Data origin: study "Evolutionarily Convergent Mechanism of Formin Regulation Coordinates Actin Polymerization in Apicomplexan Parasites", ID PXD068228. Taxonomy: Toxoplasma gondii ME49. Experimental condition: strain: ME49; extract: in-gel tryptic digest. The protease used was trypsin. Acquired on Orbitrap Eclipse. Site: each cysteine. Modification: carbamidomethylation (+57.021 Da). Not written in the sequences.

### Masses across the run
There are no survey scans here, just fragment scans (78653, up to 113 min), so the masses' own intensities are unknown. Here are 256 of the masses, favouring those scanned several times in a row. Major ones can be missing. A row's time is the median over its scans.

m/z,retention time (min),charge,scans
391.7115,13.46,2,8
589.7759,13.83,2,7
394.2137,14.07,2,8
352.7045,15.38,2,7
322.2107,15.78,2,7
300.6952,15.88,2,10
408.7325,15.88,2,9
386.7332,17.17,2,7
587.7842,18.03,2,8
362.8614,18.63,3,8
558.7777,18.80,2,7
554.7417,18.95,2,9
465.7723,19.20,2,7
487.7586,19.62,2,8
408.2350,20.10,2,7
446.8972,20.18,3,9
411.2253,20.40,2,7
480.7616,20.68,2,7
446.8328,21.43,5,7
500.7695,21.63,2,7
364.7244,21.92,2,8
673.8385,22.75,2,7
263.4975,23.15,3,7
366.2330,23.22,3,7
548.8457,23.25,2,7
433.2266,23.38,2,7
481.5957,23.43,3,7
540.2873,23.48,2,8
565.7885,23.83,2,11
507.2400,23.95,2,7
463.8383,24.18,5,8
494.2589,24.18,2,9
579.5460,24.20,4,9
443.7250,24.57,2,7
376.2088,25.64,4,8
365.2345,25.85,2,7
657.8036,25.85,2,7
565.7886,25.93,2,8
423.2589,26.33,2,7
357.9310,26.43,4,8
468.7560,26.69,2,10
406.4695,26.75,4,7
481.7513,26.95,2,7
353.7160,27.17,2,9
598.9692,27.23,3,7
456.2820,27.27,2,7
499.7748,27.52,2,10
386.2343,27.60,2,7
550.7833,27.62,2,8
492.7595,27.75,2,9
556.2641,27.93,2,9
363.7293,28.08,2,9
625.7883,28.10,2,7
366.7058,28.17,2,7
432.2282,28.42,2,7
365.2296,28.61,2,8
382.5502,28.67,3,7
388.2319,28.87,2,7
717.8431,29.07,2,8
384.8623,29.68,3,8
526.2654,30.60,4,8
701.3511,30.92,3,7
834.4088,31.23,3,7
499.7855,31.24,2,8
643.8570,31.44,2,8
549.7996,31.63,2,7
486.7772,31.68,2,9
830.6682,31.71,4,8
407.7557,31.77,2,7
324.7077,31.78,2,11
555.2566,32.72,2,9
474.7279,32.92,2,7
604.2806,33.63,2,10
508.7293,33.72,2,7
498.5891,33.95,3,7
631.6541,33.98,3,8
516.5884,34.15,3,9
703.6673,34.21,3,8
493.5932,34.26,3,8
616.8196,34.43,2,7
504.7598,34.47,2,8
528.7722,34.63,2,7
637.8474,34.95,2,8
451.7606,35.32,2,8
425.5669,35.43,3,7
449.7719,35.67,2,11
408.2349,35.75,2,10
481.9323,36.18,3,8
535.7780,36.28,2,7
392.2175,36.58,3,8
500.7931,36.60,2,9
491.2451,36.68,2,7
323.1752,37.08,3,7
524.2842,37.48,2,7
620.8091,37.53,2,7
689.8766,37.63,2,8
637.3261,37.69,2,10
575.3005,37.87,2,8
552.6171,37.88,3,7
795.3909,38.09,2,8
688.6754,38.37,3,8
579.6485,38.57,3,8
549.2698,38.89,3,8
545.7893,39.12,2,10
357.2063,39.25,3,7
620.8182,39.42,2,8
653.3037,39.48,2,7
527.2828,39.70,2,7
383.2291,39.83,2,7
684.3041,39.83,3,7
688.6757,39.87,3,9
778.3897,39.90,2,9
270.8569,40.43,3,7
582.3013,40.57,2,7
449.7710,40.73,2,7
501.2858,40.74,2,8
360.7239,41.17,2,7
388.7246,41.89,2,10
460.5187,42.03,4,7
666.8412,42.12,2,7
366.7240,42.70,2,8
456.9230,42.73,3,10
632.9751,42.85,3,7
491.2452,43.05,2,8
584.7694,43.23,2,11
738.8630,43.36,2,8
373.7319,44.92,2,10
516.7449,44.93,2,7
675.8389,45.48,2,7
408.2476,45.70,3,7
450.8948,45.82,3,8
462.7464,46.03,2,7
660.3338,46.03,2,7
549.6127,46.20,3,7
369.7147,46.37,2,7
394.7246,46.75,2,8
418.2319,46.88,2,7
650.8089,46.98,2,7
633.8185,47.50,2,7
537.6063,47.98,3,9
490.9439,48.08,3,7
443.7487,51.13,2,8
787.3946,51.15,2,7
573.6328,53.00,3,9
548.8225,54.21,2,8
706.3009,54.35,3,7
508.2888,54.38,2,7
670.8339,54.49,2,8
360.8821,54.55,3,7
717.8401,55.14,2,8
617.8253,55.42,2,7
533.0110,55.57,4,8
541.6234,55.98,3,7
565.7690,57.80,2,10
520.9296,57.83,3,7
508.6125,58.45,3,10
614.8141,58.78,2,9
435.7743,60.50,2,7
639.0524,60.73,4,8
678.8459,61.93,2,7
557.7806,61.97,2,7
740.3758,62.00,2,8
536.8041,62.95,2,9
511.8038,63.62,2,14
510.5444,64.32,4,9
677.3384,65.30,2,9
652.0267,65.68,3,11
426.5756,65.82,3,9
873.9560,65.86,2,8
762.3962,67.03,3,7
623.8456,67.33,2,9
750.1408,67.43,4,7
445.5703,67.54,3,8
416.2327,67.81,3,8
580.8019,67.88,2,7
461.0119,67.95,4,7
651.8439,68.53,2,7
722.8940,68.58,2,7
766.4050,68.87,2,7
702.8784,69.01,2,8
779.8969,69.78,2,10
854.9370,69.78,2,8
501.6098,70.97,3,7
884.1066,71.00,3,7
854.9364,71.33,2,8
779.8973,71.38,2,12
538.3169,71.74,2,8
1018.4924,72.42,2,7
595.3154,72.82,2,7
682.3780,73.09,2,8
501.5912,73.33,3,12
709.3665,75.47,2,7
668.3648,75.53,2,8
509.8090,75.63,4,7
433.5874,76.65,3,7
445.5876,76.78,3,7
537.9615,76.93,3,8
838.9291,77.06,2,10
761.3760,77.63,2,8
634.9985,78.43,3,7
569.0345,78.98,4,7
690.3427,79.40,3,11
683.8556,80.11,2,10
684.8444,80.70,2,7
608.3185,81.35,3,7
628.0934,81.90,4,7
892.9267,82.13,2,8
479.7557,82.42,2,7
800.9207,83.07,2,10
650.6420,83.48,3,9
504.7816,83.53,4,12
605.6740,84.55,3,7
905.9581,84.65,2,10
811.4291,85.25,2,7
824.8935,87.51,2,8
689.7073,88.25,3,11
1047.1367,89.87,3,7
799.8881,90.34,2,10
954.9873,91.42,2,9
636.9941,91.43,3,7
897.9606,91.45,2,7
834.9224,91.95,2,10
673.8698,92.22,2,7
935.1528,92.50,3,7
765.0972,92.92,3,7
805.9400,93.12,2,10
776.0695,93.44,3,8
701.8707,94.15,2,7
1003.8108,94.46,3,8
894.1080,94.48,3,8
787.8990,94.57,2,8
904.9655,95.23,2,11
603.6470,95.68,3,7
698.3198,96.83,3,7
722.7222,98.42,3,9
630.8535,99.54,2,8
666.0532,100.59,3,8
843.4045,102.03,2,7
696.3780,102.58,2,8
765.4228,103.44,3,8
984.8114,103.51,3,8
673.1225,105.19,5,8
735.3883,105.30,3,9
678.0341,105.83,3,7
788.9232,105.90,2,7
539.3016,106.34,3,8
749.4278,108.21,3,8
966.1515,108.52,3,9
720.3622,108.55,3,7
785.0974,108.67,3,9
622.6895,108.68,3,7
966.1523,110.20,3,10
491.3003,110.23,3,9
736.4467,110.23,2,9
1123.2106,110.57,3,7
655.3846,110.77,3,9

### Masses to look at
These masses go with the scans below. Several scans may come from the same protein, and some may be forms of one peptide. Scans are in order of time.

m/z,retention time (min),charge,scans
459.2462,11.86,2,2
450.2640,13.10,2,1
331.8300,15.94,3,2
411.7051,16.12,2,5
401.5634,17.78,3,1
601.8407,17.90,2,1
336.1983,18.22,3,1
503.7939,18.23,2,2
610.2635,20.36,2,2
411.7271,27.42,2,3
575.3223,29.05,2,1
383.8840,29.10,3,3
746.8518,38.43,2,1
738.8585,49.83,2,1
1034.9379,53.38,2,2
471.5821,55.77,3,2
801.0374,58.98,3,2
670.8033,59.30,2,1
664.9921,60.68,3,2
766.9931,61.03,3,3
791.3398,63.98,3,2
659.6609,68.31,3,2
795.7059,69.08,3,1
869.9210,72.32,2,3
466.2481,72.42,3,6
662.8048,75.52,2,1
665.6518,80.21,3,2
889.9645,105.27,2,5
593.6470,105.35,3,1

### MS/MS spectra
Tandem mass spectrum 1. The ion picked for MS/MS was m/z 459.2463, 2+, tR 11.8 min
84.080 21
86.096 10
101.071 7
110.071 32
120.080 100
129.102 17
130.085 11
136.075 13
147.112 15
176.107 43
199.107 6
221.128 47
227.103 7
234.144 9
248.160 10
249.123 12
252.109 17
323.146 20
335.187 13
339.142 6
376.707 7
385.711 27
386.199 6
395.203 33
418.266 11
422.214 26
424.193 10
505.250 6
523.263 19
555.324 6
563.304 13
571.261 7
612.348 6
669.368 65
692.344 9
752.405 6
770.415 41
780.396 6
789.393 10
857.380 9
Putative peptide: FTGGHAVTK
ID confidence: 99%
Protein: Tsp1 domain TSP12 (Precursor),related protein (TGME49_279420, S8G720)
Fragment matches:
84.080	Imm-K-NH3
110.071	Imm-H
120.080	Imm-F
129.102	y1-H2O
130.085	y1-NH3
147.112	y1
221.128	a2
248.160	y2
249.123	b2
252.109	GGH internal
323.146	GGHA internal
335.187	y7++
376.707	y8-H2O++
385.711	y8++
418.266	y4
555.324	y5
571.261	b6
612.348	y6
669.368	y7
752.405	y8-H2O
770.415	y8

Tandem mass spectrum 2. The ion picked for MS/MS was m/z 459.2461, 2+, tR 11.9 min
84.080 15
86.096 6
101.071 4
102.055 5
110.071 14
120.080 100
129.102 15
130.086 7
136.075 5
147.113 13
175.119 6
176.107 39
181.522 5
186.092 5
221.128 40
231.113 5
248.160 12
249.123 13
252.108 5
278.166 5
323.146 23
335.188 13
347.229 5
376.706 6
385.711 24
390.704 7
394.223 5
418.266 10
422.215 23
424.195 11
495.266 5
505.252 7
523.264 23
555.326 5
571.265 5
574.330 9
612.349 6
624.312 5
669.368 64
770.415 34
Same precursor as scan 1 and at about the same time. Recurring here: that scan's y2, y4, y5, y6, y7, y7++, y8 and y8++.
Putative peptide: FTGGHAVTK
ID confidence: 99%
Protein: Tsp1 domain TSP12 (Precursor),related protein (TGME49_279420, S8G720)
Fragment matches:
84.080	Imm-K-NH3
110.071	Imm-H
120.080	Imm-F
129.102	y1-H2O
130.086	y1-NH3
147.113	y1
221.128	a2
231.113	b2-H2O
248.160	y2
249.123	b2
252.108	GGH internal
278.166	y5++
323.146	GGHA internal
335.188	y7++
347.229	y3
376.706	y8-H2O++
385.711	y8++
418.266	y4
555.326	y5
571.265	b6
612.349	y6
669.368	y7
770.415	y8

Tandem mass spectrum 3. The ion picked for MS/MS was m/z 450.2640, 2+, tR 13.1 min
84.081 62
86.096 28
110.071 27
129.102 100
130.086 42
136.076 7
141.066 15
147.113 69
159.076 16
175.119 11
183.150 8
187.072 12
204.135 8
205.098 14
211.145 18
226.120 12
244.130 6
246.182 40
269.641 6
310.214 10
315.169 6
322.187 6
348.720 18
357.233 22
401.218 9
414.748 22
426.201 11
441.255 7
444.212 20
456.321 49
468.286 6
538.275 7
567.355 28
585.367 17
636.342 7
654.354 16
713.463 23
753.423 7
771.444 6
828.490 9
Putative peptide: ADKEPLVK
ID confidence: 99%
Protein: Tsp1 domain TSP12 (Precursor),related protein (TGME49_279420, S8G720)
Fragment matches:
84.081	Imm-K-NH3
86.096	Imm-L/I
129.102	y1-H2O
130.086	y1-NH3
147.113	y1
159.076	a2
183.150	PL-CO internal
187.072	b2
211.145	PL internal
244.130	DK internal
246.182	y2
310.214	PLV internal
315.169	b3
348.720	y6-NH3++
357.233	y6++
414.748	y7++
426.201	b4-H2O
441.255	precursor-H2O++
444.212	b4
456.321	y4
468.286	KEPL internal
567.355	y5-H2O
585.367	y5
636.342	b6-H2O
654.354	b6
713.463	y6
753.423	b7
828.490	y7

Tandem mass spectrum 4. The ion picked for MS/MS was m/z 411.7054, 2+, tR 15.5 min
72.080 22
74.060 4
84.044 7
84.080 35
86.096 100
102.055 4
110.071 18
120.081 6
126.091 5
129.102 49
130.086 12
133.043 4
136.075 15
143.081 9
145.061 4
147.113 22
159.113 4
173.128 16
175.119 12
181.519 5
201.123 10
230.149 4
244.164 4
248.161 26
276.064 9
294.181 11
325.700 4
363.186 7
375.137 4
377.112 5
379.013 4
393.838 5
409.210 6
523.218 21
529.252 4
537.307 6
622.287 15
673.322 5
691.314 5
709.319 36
Putative peptide: LSVCDTK
ID confidence: 99%
Protein: Tsp1 domain TSP12 (Precursor),related protein (TGME49_279420, S8G720)
Fragment matches:
72.080	Imm-V
74.060	Imm-T
84.080	Imm-K-NH3
86.096	Imm-L/I
129.102	y1-H2O
130.086	y1-NH3
133.043	Imm-C(cam)
147.113	y1
173.128	a2
201.123	b2
230.149	y2-H2O
248.161	y2
276.064	CD internal
363.186	y3
377.112	CDT internal
523.218	y4
622.287	y5
691.314	y6-H2O
709.319	y6

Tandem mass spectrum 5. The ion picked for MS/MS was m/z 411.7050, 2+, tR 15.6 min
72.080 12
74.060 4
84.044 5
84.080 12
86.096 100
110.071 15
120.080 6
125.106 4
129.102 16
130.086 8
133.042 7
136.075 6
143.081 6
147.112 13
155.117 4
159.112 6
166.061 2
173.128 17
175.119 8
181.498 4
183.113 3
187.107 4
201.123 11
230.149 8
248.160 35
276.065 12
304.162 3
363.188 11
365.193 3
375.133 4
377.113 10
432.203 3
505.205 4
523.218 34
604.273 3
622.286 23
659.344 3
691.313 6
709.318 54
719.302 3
Same precursor as scan 4 and at about the same time. Recurring here: that scan's b2, y1, y2, y3, y4, y5 and y6.
Putative peptide: LSVCDTK
ID confidence: 99%
Protein: Tsp1 domain TSP12 (Precursor),related protein (TGME49_279420, S8G720)
Fragment matches:
72.080	Imm-V
74.060	Imm-T
84.080	Imm-K-NH3
86.096	Imm-L/I
129.102	y1-H2O
130.086	y1-NH3
133.042	Imm-C(cam)
147.112	y1
159.112	SV-CO internal
173.128	a2
183.113	b2-H2O
187.107	SV internal
201.123	b2
230.149	y2-H2O
248.160	y2
276.065	CD internal
363.188	y3
375.133	VCD internal
377.113	CDT internal
505.205	y4-H2O
523.218	y4
604.273	y5-H2O
622.286	y5
691.313	y6-H2O
709.318	y6

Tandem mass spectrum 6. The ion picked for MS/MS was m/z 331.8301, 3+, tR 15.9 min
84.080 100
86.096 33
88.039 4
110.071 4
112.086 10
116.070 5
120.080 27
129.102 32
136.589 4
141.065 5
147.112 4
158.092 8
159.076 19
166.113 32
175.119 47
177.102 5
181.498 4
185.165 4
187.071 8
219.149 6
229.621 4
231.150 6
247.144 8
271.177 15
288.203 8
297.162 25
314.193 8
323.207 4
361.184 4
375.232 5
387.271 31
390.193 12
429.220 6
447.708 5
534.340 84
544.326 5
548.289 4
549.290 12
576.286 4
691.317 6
Putative peptide: VDADFDRR
ID confidence: 95%
Protein: Tsp1 domain TSP12 (Precursor),related protein (TGME49_279420, S8G720)
Fragment matches:
88.039	Imm-D
112.086	Imm-R-NH3
120.080	Imm-F
158.092	y1-NH3
166.113	y2++
175.119	y1
297.162	y4++
314.193	y2-NH3
390.193	y6++
429.220	y3-NH3
447.708	y7++
576.286	y4-NH3
691.317	y5-NH3

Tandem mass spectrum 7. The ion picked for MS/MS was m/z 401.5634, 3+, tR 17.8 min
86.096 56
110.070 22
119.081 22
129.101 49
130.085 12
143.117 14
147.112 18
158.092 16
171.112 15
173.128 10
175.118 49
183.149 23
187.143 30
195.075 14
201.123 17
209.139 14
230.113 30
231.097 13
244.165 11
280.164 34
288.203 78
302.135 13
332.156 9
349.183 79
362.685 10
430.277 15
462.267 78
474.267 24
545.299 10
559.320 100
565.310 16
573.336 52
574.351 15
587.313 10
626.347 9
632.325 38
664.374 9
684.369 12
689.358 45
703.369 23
Putative peptide: IKTEATPLSSR
ID confidence: 99%
Protein: Tsp1 domain TSP12 (Precursor),related protein (TGME49_279420, S8G720)
Fragment matches:
86.096	Imm-L/I
158.092	y1-NH3
175.118	y1
280.164	y5++
302.135	TEA internal
332.156	y3-NH3
349.183	y3
462.267	y4
545.299	y10++
559.320	y5
626.347	b6-H2O

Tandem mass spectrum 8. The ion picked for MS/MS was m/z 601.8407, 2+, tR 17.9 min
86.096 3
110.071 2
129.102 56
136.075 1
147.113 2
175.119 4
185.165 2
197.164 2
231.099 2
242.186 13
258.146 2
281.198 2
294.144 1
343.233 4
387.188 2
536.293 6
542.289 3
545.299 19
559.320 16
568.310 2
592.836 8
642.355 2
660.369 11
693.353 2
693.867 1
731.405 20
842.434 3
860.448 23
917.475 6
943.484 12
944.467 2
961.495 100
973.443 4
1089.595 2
The same neutral mass as scan 7, at another charge and at about the same time. The peaks in common include scan 7's y1, y5 and y10++.
Putative peptide: IKTEATPLSSR
ID confidence: 99%
Protein: Tsp1 domain TSP12 (Precursor),related protein (TGME49_279420, S8G720)
Fragment matches:
86.096	Imm-L/I
175.119	y1
231.099	TE internal
242.186	b2
343.233	b3
536.293	y10-H2O++
542.289	y5-NH3
545.299	y10++
559.320	y5
592.836	precursor-H2O++
642.355	y6-H2O
660.369	y6
731.405	y7
842.434	y8-H2O
860.448	y8
943.484	y9-H2O
944.467	y9-NH3
961.495	y9
1089.595	y10

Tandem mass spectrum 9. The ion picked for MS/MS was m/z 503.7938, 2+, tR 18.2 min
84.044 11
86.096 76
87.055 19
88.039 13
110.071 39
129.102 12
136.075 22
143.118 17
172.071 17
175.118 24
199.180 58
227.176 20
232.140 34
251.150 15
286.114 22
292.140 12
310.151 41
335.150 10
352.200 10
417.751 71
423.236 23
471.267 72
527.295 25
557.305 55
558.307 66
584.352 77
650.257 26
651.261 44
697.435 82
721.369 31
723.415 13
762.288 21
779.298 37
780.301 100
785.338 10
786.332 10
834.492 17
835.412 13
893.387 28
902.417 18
Putative peptide: ATHLLPQAR
ID confidence: 99%
Protein: Tsp1 domain TSP12 (Precursor),related protein (TGME49_279420, S8G720)
Fragment matches:
84.044	Imm-Q-NH3
86.096	Imm-L/I
110.071	Imm-H
175.118	y1
199.180	LL-CO internal
227.176	LL internal
251.150	HL internal
292.140	b3-H2O
310.151	b3
352.200	THL internal
417.751	y7++
423.236	b4
471.267	y4
584.352	y5
697.435	y6
834.492	y7

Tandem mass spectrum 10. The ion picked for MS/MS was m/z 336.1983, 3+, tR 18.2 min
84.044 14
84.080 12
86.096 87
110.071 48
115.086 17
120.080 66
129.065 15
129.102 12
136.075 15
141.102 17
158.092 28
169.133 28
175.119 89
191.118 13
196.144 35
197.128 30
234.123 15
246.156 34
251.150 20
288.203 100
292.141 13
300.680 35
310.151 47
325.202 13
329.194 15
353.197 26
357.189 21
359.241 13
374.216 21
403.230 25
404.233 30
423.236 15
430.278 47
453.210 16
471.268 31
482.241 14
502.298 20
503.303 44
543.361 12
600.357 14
Same neutral mass as scan 9, at another charge and at about the same time. Recurring here: scan 9's b3, b4, y1 and y4.
Putative peptide: ATHLLPQAR
ID confidence: 99%
Protein: Tsp1 domain TSP12 (Precursor),related protein (TGME49_279420, S8G720)
Fragment matches:
84.044	Imm-Q-NH3
86.096	Imm-L/I
110.071	Imm-H
158.092	y1-NH3
175.119	y1
246.156	y2
292.141	b3-H2O
310.151	b3
357.189	y3-NH3
374.216	y3
423.236	b4
471.268	y4

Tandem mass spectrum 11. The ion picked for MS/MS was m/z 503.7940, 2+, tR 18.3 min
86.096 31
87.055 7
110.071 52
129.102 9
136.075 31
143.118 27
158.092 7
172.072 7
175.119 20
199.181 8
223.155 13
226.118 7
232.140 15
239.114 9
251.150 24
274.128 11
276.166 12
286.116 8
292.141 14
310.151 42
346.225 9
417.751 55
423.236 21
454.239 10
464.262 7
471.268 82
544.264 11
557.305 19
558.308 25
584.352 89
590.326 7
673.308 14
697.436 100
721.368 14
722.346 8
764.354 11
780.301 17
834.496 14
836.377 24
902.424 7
The same neutral mass as scan 10, at another charge and at about the same time. Shared peaks include scan 10's b3, b4, y1 and y4.
Putative peptide: ATHLLPQAR
ID confidence: 99%
Protein: Tsp1 domain TSP12 (Precursor),related protein (TGME49_279420, S8G720)
Fragment matches:
86.096	Imm-L/I
110.071	Imm-H
158.092	y1-NH3
175.119	y1
223.155	HL-CO internal
226.118	PQ internal
239.114	TH internal
251.150	HL internal
292.141	b3-H2O
310.151	b3
417.751	y7++
423.236	b4
454.239	y4-NH3
471.268	y4
584.352	y5
697.436	y6
834.496	y7

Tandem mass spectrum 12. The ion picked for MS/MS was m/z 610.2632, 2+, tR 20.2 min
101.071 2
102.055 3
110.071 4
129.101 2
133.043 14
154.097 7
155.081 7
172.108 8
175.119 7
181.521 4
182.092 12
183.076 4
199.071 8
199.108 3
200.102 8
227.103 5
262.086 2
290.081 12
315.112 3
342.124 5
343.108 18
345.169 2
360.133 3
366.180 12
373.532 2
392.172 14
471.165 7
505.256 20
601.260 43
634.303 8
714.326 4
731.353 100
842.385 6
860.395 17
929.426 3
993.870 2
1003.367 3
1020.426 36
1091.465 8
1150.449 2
Putative peptide: QACEPELGCR
ID confidence: 99%
Protein: Tsp1 domain TSP12 (Precursor),related protein (TGME49_279420, S8G720)
Fragment matches:
101.071	a1
102.055	Imm-E
133.043	Imm-C(cam)
172.108	a2
175.119	y1
182.092	b2-H2O
183.076	b2-NH3
199.108	EP-CO internal
200.102	b2
227.103	EP internal
262.086	CE-CO internal
290.081	CE internal
342.124	b3-H2O
343.108	b3-NH3
360.133	b3
366.180	y6++
392.172	y3
471.165	b4-H2O
505.256	y4
601.260	precursor-H2O++
634.303	y5
714.326	y6-NH3
731.353	y6
842.385	y7-H2O
860.395	y7
1020.426	y8
1091.465	y9

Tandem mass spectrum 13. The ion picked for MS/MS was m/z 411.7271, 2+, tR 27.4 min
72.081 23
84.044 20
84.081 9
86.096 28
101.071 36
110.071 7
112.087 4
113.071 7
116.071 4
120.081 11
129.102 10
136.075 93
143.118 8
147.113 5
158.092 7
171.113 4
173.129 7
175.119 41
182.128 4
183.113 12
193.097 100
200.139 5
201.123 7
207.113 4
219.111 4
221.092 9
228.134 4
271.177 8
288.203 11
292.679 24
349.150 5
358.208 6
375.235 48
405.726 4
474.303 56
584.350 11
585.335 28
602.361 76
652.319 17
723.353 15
Putative peptide: GYQVSIR
ID confidence: 99%
Protein: Tsp1 domain TSP12 (Precursor),related protein (TGME49_279420, S8G720)
Fragment matches:
72.081	Imm-V
84.044	Imm-Q-NH3
86.096	Imm-L/I
101.071	Imm-Q
112.087	Imm-R-NH3
136.075	Imm-Y
158.092	y1-NH3
173.129	SI-CO internal
175.119	y1
183.113	SI-H2O internal
193.097	a2
200.139	QV-CO internal
201.123	SI internal
221.092	b2
228.134	QV internal
271.177	y2-NH3
288.203	y2
292.679	y5-H2O++
349.150	b3
358.208	y3-NH3
375.235	y3
474.303	y4
584.350	y5-H2O
585.335	y5-NH3
602.361	y5

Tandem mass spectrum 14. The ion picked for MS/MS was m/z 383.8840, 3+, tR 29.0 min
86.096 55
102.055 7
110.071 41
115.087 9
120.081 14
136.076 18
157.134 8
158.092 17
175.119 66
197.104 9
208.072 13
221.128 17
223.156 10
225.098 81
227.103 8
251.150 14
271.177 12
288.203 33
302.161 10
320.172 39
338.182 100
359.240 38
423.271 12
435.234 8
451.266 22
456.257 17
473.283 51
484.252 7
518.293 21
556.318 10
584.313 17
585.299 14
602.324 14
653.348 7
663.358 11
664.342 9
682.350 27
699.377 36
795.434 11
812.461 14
Putative peptide: LSHLPENALR
ID confidence: 99%
Protein: Tsp1 domain TSP12 (Precursor),related protein (TGME49_279420, S8G720)
Fragment matches:
86.096	Imm-L/I
102.055	Imm-E
110.071	Imm-H
158.092	y1-NH3
175.119	y1
197.104	SH-CO internal
223.156	HL-CO internal
225.098	SH internal
227.103	PE internal
251.150	HL internal
271.177	y2-NH3
288.203	y2
320.172	b3-H2O
338.182	b3
359.240	y3
423.271	a4
435.234	SHLP internal
451.266	b4
456.257	y4-NH3
473.283	y4
584.313	y5-H2O
585.299	y5-NH3
602.324	y5
682.350	y6-NH3
699.377	y6
795.434	y7-NH3
812.461	y7

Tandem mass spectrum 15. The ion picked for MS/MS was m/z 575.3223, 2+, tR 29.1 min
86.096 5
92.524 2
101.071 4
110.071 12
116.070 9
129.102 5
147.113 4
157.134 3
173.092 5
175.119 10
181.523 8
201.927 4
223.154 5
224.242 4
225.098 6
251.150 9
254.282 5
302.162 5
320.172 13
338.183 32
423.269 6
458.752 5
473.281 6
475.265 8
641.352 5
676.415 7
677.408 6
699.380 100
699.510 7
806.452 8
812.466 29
The same neutral mass as scan 14, in a different charge state and at about the same time. Recurring here: scan 14's b3, y1, y4, y6 and y7.
Putative peptide: LSHLPENALR
ID confidence: 99%
Protein: Tsp1 domain TSP12 (Precursor),related protein (TGME49_279420, S8G720)
Fragment matches:
86.096	Imm-L/I
110.071	Imm-H
175.119	y1
223.154	HL-CO internal
225.098	SH internal
251.150	HL internal
320.172	b3-H2O
338.183	b3
473.281	y4
475.265	y8++
699.380	y6
812.466	y7

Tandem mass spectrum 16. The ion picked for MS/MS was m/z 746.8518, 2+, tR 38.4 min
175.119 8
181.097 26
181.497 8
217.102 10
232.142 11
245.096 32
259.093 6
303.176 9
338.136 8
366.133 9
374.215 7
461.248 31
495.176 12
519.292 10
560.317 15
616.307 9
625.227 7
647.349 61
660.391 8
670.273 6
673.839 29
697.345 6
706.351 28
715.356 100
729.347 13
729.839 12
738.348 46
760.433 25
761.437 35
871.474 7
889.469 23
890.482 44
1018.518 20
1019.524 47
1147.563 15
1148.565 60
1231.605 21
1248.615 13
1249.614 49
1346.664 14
Putative peptide: M(+15.99)PTEEEISVSAAGR
ID confidence: 99%
Protein: Tsp1 domain TSP12 (Precursor),related protein (TGME49_279420, S8G720)
Fragment matches:
175.119	y1
181.097	b2-CH4SO
217.102	a2
232.142	y2
245.096	b2
303.176	y3
374.215	y4
461.248	y5
560.317	y6
647.349	y7
760.433	y8
889.469	y9
1018.518	y10
1147.563	y11
1248.615	y12

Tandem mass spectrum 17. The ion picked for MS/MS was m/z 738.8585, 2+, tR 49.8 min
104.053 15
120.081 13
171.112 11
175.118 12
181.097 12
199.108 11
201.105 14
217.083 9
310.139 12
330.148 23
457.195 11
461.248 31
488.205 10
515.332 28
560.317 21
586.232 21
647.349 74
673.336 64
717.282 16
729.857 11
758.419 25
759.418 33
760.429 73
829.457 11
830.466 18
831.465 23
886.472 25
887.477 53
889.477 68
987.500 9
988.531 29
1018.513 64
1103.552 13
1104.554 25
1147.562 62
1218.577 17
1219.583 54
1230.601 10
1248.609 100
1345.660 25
Compared with scan 16, the neutral mass is about 15.99 Da lighter. The peaks in common include that scan's y5, y6, y7, y8, y9, y10, y11 and y12.
Putative peptide: MPTEEEISVSAAGR
ID confidence: 90%
Protein: Tsp1 domain TSP12 (Precursor),related protein (TGME49_279420, S8G720)
Fragment matches:
104.053	Imm-M
171.112	PT-CO internal
175.118	y1
181.097	PT-H2O internal
199.108	PT internal
201.105	a2
330.148	b3
457.195	PTEE internal
461.248	y5
560.317	y6
647.349	y7
673.336	y13++
717.282	b6
729.857	precursor-H2O++
760.429	y8
889.477	y9
1018.513	y10
1147.562	y11
1230.601	y12-H2O
1248.609	y12
1345.660	y13
Probable co-eluting peptide: SGIDDTGAGADAGVLR/2 at m/z 737.86, with y5 515.332, y8 758.419, y9 829.457, y10 886.472

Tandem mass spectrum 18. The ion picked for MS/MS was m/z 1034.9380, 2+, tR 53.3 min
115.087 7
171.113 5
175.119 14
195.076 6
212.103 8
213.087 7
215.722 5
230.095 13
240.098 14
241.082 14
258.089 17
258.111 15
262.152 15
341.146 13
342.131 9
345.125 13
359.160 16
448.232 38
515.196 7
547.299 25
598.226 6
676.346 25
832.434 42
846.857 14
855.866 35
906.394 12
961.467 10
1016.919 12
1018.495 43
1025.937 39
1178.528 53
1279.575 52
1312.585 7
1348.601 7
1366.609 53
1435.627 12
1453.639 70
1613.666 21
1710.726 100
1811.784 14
Putative peptide: QETPCSSTCGEGVEVWSR
ID confidence: 99%
Protein: Tsp1 domain TSP12 (Precursor),related protein (TGME49_279420, S8G720)
Fragment matches:
175.119	y1
230.095	PC-CO internal
240.098	b2-H2O
241.082	b2-NH3
258.089	PC internal
258.111	b2
262.152	y2
341.146	b3-H2O
342.131	b3-NH3
345.125	PCS internal
359.160	b3
448.232	y3
547.299	y4
598.226	b5-H2O
676.346	y5
832.434	y7
846.857	y15-H2O++
855.866	y15++
906.394	y16++
961.467	y8
1018.495	y9
1025.937	precursor-H2O++
1178.528	y10
1279.575	y11
1348.601	y12-H2O
1366.609	y12
1435.627	y13-H2O
1453.639	y13
1613.666	y14
1710.726	y15
1811.784	y16

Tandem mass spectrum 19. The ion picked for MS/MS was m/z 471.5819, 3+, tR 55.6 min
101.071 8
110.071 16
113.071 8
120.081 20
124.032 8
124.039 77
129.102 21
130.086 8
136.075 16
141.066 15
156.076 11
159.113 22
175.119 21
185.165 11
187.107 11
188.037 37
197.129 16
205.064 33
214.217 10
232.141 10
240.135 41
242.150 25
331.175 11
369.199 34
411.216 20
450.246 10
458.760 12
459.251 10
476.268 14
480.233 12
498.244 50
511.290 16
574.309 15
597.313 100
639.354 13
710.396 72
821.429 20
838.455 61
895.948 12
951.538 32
Putative peptide: GM(+15.99)ASVLQIVEHGR
ID confidence: 99%
Protein: Tsp1 domain TSP12 (Precursor),related protein (TGME49_279420, S8G720)
Fragment matches:
101.071	Imm-Q
110.071	Imm-H
141.066	b2-CH4SO
159.113	SV-CO internal
175.119	y1
187.107	SV internal
205.064	b2
232.141	y2
242.150	LQ internal
369.199	y3
411.216	y7-NH3++
476.268	y8++
480.233	y4-H2O
498.244	y4
511.290	b6-CH4SO
597.313	y5
710.396	y6
821.429	y7-NH3
838.455	y7
951.538	y8

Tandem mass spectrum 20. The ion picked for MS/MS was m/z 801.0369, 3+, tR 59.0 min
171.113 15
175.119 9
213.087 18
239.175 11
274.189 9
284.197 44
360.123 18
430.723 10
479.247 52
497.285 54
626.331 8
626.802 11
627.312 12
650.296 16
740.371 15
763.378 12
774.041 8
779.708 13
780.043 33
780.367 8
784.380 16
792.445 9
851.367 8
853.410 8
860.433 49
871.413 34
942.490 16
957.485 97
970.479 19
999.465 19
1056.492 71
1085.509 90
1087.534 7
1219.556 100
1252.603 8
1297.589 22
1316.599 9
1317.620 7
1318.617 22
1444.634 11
Putative peptide: AGRPLCESVDPDM(+15.99)PPLSCEVR
ID confidence: 99%
Protein: Tsp1 domain TSP12 (Precursor),related protein (TGME49_279420, S8G720)
Fragment matches:
175.119	y1
213.087	DP internal
274.189	y2
360.123	PDM(+15.99) internal
430.723	y7++
479.247	y8++
650.296	y5
763.378	y6
779.708	precursor-CH4SO+++
780.043	precursor-CH4SO+++ 13C
784.380	b7
853.410	b8-H2O
860.433	y7
871.413	b8
942.490	a9
957.485	y8
970.479	b9
1085.509	b10
1219.556	y10
1252.603	y11-CH4SO
1297.589	b12
1316.599	y11
1444.634	b13

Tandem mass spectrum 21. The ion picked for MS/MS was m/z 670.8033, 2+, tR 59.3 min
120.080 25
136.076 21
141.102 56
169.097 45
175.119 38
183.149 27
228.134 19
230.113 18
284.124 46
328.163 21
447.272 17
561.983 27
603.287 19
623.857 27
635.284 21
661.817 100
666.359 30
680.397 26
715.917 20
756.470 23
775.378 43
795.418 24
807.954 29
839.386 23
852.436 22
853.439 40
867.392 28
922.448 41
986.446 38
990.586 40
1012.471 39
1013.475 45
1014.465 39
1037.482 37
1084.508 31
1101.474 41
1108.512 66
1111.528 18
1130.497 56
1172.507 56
Putative peptide: APADFSDM(+15.99)MLAR
ID confidence: 50%
Alternative assignments: APADFSDMM(+15.99)LAR (45%)
The fragments leave the site open.
Protein: Tsp1 domain TSP12 (Precursor),related protein (TGME49_279420, S8G720)
Fragment matches for the first candidate:
120.080	Imm-F
141.102	a2
169.097	b2
175.119	y1
284.124	PAD internal
603.287	y11-CH4SO++
635.284	y11++
775.378	y7-CH4SO
922.448	y8-CH4SO
986.446	y8
1101.474	y9
1108.512	y10-CH4SO
1172.507	y10
Probable co-eluting peptide: QGAACWTAFTAR/2 at m/z 670.32, with b4 328.163, y6 666.359, y7 852.436, y8 1012.471

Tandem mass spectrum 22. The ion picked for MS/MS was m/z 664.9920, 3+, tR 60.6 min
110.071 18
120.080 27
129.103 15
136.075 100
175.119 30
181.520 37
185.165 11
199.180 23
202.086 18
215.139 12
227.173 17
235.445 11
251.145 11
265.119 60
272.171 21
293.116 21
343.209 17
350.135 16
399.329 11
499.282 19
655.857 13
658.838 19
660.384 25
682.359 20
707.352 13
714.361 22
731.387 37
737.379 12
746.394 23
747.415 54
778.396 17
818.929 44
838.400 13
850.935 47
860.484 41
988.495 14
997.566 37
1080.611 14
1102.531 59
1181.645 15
Putative peptide: YEGAQQATM(+15.99)HLSGFIAPR
ID confidence: 99%
Protein: Tsp1 domain TSP12 (Precursor),related protein (TGME49_279420, S8G720)
Fragment matches:
110.071	Imm-H
120.080	Imm-F
136.075	Imm-Y
175.119	y1
265.119	a2
272.171	y2
293.116	b2
343.209	y3
350.135	b3
499.282	y9++
658.838	y12++
660.384	y6
714.361	y13-NH3++
747.415	y7
778.396	y14-NH3++
818.929	y16-CH4SO++
850.935	y16++
997.566	y9
1181.645	y11-CH4SO

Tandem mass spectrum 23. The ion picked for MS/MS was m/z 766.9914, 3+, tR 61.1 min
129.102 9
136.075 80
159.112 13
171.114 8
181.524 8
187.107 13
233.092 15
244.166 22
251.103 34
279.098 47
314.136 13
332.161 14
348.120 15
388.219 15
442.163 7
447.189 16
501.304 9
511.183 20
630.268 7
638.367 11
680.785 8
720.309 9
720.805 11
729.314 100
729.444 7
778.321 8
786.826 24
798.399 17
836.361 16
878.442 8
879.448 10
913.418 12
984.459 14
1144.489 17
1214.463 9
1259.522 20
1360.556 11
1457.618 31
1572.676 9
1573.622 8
Putative peptide: YDYSVVDPTDCADCHLGSPK
ID confidence: 99%
Protein: Tsp1 domain TSP12 (Precursor),related protein (TGME49_279420, S8G720)
Fragment matches:
129.102	y1-H2O
136.075	Imm-Y
159.112	SV-CO internal
171.114	LG internal
187.107	SV internal
244.166	y2
251.103	a2
279.098	b2
314.136	DPT internal
388.219	y4
442.163	b3
501.304	y5
511.183	b4-H2O
630.268	y11++
638.367	y6
680.785	y12++
720.309	y13-H2O++
720.805	y13-NH3++
729.314	y13++
786.826	y14++
798.399	y7
836.361	y15++
913.418	y8
984.459	y9
1144.489	y10
1259.522	y11
1360.556	y12
1457.618	y13

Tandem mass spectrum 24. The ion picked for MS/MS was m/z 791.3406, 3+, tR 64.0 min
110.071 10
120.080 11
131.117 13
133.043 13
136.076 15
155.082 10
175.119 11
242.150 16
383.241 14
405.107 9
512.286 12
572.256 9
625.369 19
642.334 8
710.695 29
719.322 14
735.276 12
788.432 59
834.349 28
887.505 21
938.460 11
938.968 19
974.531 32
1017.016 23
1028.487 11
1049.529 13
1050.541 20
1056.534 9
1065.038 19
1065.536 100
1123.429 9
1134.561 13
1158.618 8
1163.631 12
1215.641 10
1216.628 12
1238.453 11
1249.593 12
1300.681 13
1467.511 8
Putative peptide: VPCNTFDCEDCSVYLEHVK
ID confidence: 99%
Protein: Tsp1 domain TSP12 (Precursor),related protein (TGME49_279420, S8G720)
Fragment matches:
110.071	Imm-H
120.080	Imm-F
133.043	Imm-C(cam)
136.076	Imm-Y
383.241	y3
405.107	DCE internal
512.286	y4
572.256	b5
625.369	y5
719.322	b6
735.276	PCNTFD internal
788.432	y6
834.349	b7
887.505	y7
974.531	y8
1123.429	b9
1134.561	y9
1238.453	b10
1249.593	y10
1467.511	b12-H2O

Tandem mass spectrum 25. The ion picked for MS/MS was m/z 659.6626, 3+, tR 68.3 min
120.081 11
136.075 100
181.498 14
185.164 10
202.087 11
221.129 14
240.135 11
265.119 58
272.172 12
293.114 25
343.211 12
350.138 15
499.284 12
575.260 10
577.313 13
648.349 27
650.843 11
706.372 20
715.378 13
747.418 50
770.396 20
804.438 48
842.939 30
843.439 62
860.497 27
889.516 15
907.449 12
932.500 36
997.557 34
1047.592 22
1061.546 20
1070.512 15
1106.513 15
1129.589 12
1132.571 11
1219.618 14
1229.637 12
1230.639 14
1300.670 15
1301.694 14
Compared with scan 22, this peptide measures about 15.99 Da lighter. Recurring here: scan 22's b2, b3, y2, y3, y7, y9 and y9++. Shifted by that mass, divided by the ion's charge: that scan's y12++ to 650.843, y16++ to 842.939.
Putative peptide: YEGAQQATMHLSGFIAPR
ID confidence: 99%
Protein: Tsp1 domain TSP12 (Precursor),related protein (TGME49_279420, S8G720)
Fragment matches:
120.081	Imm-F
136.075	Imm-Y
265.119	a2
272.172	y2
293.114	b2
343.211	y3
350.138	b3
499.284	y9++
650.843	y12++
706.372	y13-NH3++
747.418	y7
770.396	y14-NH3++
842.939	y16++
843.439	y16++ 13C
860.497	y8
907.449	y17++
997.557	y9
1229.637	y11
1230.639	y11 13C
1300.670	y12

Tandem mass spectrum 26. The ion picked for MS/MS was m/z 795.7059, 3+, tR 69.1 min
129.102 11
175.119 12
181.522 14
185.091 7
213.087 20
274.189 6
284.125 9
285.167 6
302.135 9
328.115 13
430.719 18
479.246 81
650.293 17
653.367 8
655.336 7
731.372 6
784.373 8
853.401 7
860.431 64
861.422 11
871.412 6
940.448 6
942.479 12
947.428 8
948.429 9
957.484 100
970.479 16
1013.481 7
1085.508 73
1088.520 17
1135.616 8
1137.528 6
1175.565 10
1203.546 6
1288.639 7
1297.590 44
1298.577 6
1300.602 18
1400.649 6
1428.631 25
Compared with scan 20, this peptide measures about 15.99 Da lighter. Recurring here: that scan's b12, y1, y2, y5, y7, y7++, y8 and y8++. Moved by the same mass: that scan's b13 to 1428.631, y10 to 1203.546, y11 to 1300.602.
Putative peptide: AGRPLCESVDPDMPPLSCEVR
ID confidence: 99%
Protein: Tsp1 domain TSP12 (Precursor),related protein (TGME49_279420, S8G720)
Fragment matches:
175.119	y1
185.091	DP-CO internal
213.087	DP internal
274.189	y2
284.125	SVD-H2O internal
285.167	b3
302.135	SVD internal
328.115	DPD internal
430.719	y7++
479.246	y8++
650.293	y5
655.336	b6
784.373	b7
853.401	b8-H2O
860.431	y7
871.412	b8
940.448	y8-NH3
942.479	a9
957.484	y8
970.479	b9
1085.508	b10
1088.520	y9
1203.546	y10
1297.590	b12
1300.602	y11
1428.631	b13

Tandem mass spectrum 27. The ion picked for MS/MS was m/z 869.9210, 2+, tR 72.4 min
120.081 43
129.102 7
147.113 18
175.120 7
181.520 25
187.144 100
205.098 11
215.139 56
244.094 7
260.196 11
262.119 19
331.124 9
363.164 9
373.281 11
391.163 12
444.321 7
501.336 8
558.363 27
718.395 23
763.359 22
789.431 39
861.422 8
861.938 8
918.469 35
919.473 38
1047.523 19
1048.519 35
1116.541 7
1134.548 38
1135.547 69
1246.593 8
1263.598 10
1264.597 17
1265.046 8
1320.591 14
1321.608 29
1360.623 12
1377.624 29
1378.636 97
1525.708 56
Putative peptide: TLFGGESEEACGGALLK
ID confidence: 99%
Protein: Tsp1 domain TSP12 (Precursor),related protein (TGME49_279420, S8G720)
Fragment matches:
120.081	Imm-F
129.102	y1-H2O
147.113	y1
187.144	a2
205.098	FG internal
215.139	b2
244.094	GGE internal
260.196	y2
262.119	FGG internal
331.124	GGES internal
373.281	y3
391.163	FGGE internal
444.321	y4
501.336	y5
558.363	y6
718.395	y7
789.431	y8
861.422	precursor-NH3++
918.469	y9
919.473	y9 13C
1047.523	y10
1116.541	y11-H2O
1134.548	y11
1263.598	y12
1320.591	y13
1360.623	y14-NH3
1377.624	y14

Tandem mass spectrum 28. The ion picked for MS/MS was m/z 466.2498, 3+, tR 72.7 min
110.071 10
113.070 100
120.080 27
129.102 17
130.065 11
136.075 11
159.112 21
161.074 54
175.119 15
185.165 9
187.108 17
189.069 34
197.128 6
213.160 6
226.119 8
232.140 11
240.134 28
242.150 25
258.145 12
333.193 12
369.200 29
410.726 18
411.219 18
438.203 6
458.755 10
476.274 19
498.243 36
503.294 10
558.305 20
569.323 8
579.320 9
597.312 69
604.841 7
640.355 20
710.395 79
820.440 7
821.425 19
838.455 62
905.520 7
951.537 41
Relative to scan 19, the neutral mass is about 16.00 Da lighter. Recurring here: scan 19's y2, y3, y4, y5, y6, y7, y8 and y8++. Shifted by that mass: scan 19's b2 to 189.069.
Putative peptide: GMASVLQIVEHGR
ID confidence: 99%
Protein: Tsp1 domain TSP12 (Precursor),related protein (TGME49_279420, S8G720)
Fragment matches:
110.071	Imm-H
159.112	SV-CO internal
161.074	a2
175.119	y1
185.165	VL-CO internal
187.108	SV internal
189.069	b2
213.160	VL internal
232.140	y2
240.134	ASV-H2O internal
242.150	LQ internal
258.145	ASV internal
369.200	y3
410.726	y7-H2O++
411.219	y7-NH3++
476.274	y8++
498.243	y4
569.323	y10++
597.312	y5
604.841	y11++
710.395	y6
820.440	y7-H2O
821.425	y7-NH3
838.455	y7
951.537	y8

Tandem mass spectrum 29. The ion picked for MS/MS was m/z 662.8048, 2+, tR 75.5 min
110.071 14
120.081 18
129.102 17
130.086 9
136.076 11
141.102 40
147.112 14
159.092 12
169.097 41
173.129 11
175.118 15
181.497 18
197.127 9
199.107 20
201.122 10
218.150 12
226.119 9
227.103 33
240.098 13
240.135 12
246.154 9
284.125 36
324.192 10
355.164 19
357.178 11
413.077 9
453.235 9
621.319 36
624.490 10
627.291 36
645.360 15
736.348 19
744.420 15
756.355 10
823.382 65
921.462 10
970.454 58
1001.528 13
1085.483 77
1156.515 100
Putative peptide: APADFSDMMLAR
ID confidence: 99%
Protein: Tsp1 domain TSP12 (Precursor),related protein (TGME49_279420, S8G720)
Fragment matches:
120.081	Imm-F
141.102	a2
169.097	b2
175.118	y1
240.135	b3
246.154	y2
284.125	PAD internal
355.164	b4
621.319	y5
627.291	y11++
736.348	y6
823.382	y7
970.454	y8
1085.483	y9
1156.515	y10

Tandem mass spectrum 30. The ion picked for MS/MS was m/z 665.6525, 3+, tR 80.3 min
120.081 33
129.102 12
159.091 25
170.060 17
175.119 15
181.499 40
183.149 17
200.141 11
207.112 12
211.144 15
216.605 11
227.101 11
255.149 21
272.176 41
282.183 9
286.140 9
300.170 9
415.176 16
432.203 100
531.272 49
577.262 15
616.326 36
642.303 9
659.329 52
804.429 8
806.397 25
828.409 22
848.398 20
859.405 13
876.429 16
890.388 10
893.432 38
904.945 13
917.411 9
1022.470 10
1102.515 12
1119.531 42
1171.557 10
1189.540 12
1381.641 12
Putative peptide: WLGEKDFPESFQVPCR
ID confidence: 99%
Protein: Tsp1 domain TSP12 (Precursor),related protein (TGME49_279420, S8G720)
Fragment matches:
120.081	Imm-F
159.091	Imm-W
175.119	y1
216.605	y3++
227.101	PE internal
272.176	a2
300.170	b2
415.176	y3-NH3
432.203	y3
531.272	y4
642.303	y5-NH3
659.329	y5
806.397	y6
848.398	y14++
859.405	b7-NH3
876.429	b7
893.432	y7
904.945	y15++
1022.470	y8
1102.515	b9
1119.531	y9
1171.557	b10-H2O
1189.540	b10
1381.641	y11

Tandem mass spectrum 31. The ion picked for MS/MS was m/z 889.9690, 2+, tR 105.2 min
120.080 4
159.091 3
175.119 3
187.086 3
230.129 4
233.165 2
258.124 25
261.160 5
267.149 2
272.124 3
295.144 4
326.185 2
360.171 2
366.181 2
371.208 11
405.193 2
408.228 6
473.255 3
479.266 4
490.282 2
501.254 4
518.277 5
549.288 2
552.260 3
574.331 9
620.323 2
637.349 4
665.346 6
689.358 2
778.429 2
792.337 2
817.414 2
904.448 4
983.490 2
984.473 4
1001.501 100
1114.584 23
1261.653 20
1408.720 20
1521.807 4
Putative peptide: AWIFFLPSQDANTIR
ID confidence: 99%
Protein: Tsp1 domain TSP12 (Precursor),related protein (TGME49_279420, S8G720)
Fragment matches:
120.080	Imm-F
159.091	Imm-W
175.119	y1
230.129	a2
233.165	IF-CO internal
258.124	b2
261.160	IF internal
267.149	FF-CO internal
295.144	FF internal
371.208	b3
408.228	IFF internal
490.282	a4
501.254	y9++
518.277	b4
549.288	y10-NH3++
574.331	y5
637.349	a5
665.346	b5
689.358	y6
778.429	b6
817.414	y7
904.448	y8
983.490	y9-H2O
984.473	y9-NH3
1001.501	y9
1114.584	y10
1261.653	y11
1408.720	y12
1521.807	y13

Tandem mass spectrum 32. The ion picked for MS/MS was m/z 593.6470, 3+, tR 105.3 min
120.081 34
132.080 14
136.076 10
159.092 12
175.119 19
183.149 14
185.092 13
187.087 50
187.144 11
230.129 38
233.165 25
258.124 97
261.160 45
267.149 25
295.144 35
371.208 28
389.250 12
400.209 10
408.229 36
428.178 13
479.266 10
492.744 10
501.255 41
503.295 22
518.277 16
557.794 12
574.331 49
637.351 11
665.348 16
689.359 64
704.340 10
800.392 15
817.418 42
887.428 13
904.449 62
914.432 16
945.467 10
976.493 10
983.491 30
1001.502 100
The same neutral mass as scan 31, at another charge and at about the same time. Recurring here: that scan's b5, y1, y5, y6, y7, y8, y9 and y9++.
Putative peptide: AWIFFLPSQDANTIR
ID confidence: 99%
Protein: Tsp1 domain TSP12 (Precursor),related protein (TGME49_279420, S8G720)
Fragment matches:
120.081	Imm-F
159.092	Imm-W
175.119	y1
185.092	PS internal
230.129	a2
233.165	IF-CO internal
258.124	b2
261.160	IF internal
267.149	FF-CO internal
295.144	FF internal
371.208	b3
389.250	y3
400.209	y7-H2O++
408.229	IFF internal
428.178	PSQD internal
492.744	y9-NH3++
501.255	y9++
503.295	y4
518.277	b4
557.794	y10++
574.331	y5
637.351	a5
665.348	b5
689.359	y6
800.392	y7-NH3
817.418	y7
887.428	y8-NH3
904.449	y8
983.491	y9-H2O
1001.502	y9

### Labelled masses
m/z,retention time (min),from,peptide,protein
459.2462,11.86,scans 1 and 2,FTGGHAVTK,"Tsp1 domain TSP12 (Precursor),related protein (S8G720)"
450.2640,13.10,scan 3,ADKEPLVK,"Tsp1 domain TSP12 (Precursor),related protein (S8G720)"
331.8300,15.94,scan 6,VDADFDRR,"Tsp1 domain TSP12 (Precursor),related protein (S8G720)"
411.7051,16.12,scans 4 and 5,LSVCDTK,"Tsp1 domain TSP12 (Precursor),related protein (S8G720)"
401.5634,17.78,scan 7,IKTEATPLSSR,"Tsp1 domain TSP12 (Precursor),related protein (S8G720)"
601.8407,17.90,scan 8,IKTEATPLSSR,"Tsp1 domain TSP12 (Precursor),related protein (S8G720)"
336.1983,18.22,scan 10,ATHLLPQAR,"Tsp1 domain TSP12 (Precursor),related protein (S8G720)"
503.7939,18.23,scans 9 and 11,ATHLLPQAR,"Tsp1 domain TSP12 (Precursor),related protein (S8G720)"
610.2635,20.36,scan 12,QACEPELGCR,"Tsp1 domain TSP12 (Precursor),related protein (S8G720)"
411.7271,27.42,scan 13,GYQVSIR,"Tsp1 domain TSP12 (Precursor),related protein (S8G720)"
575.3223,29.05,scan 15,LSHLPENALR,"Tsp1 domain TSP12 (Precursor),related protein (S8G720)"
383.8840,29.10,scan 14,LSHLPENALR,"Tsp1 domain TSP12 (Precursor),related protein (S8G720)"
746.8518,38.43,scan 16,M(+15.99)PTEEEISVSAAGR,"Tsp1 domain TSP12 (Precursor),related protein (S8G720)"
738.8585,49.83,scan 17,MPTEEEISVSAAGR,"Tsp1 domain TSP12 (Precursor),related protein (S8G720)"
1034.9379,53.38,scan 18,QETPCSSTCGEGVEVWSR,"Tsp1 domain TSP12 (Precursor),related protein (S8G720)"
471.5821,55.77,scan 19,GM(+15.99)ASVLQIVEHGR,"Tsp1 domain TSP12 (Precursor),related protein (S8G720)"
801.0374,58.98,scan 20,AGRPLCESVDPDM(+15.99)PPLSCEVR,"Tsp1 domain TSP12 (Precursor),related protein (S8G720)"
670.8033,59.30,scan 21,APADFSDM(+15.99)MLAR (site uncertain),"Tsp1 domain TSP12 (Precursor),related protein (S8G720)"
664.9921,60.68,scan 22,YEGAQQATM(+15.99)HLSGFIAPR,"Tsp1 domain TSP12 (Precursor),related protein (S8G720)"
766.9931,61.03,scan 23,YDYSVVDPTDCADCHLGSPK,"Tsp1 domain TSP12 (Precursor),related protein (S8G720)"
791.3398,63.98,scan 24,VPCNTFDCEDCSVYLEHVK,"Tsp1 domain TSP12 (Precursor),related protein (S8G720)"
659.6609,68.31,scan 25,YEGAQQATMHLSGFIAPR,"Tsp1 domain TSP12 (Precursor),related protein (S8G720)"
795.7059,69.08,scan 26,AGRPLCESVDPDMPPLSCEVR,"Tsp1 domain TSP12 (Precursor),related protein (S8G720)"
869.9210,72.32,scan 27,TLFGGESEEACGGALLK,"Tsp1 domain TSP12 (Precursor),related protein (S8G720)"
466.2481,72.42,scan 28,GMASVLQIVEHGR,"Tsp1 domain TSP12 (Precursor),related protein (S8G720)"
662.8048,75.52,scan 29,APADFSDMMLAR,"Tsp1 domain TSP12 (Precursor),related protein (S8G720)"
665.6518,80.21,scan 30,WLGEKDFPESFQVPCR,"Tsp1 domain TSP12 (Precursor),related protein (S8G720)"
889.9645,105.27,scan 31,AWIFFLPSQDANTIR,"Tsp1 domain TSP12 (Precursor),related protein (S8G720)"
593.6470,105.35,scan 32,AWIFFLPSQDANTIR,"Tsp1 domain TSP12 (Precursor),related protein (S8G720)"

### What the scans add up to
- Scans 1, 2, 3, 4, 5, 6, 7, 8, 9, 10, 11, 12, 13, 14, 15, 16, 17, 18, 19, 20, 21, 22, 23, 24, 25, 26, 27, 28, 29, 30, 31 and 32: 20 peptides of Tsp1 domain TSP12 (Precursor),related protein (TGME49_279420, S8G720). These scans cover residues 437-448, 455-467, 506-536, 589-597, 617-651, 685-691, 728-734, 737-746, 787-810, 812-830, 837-851, 908-930, 989-1014, 1092-1111 and 1176-1186 of its 1329 residues.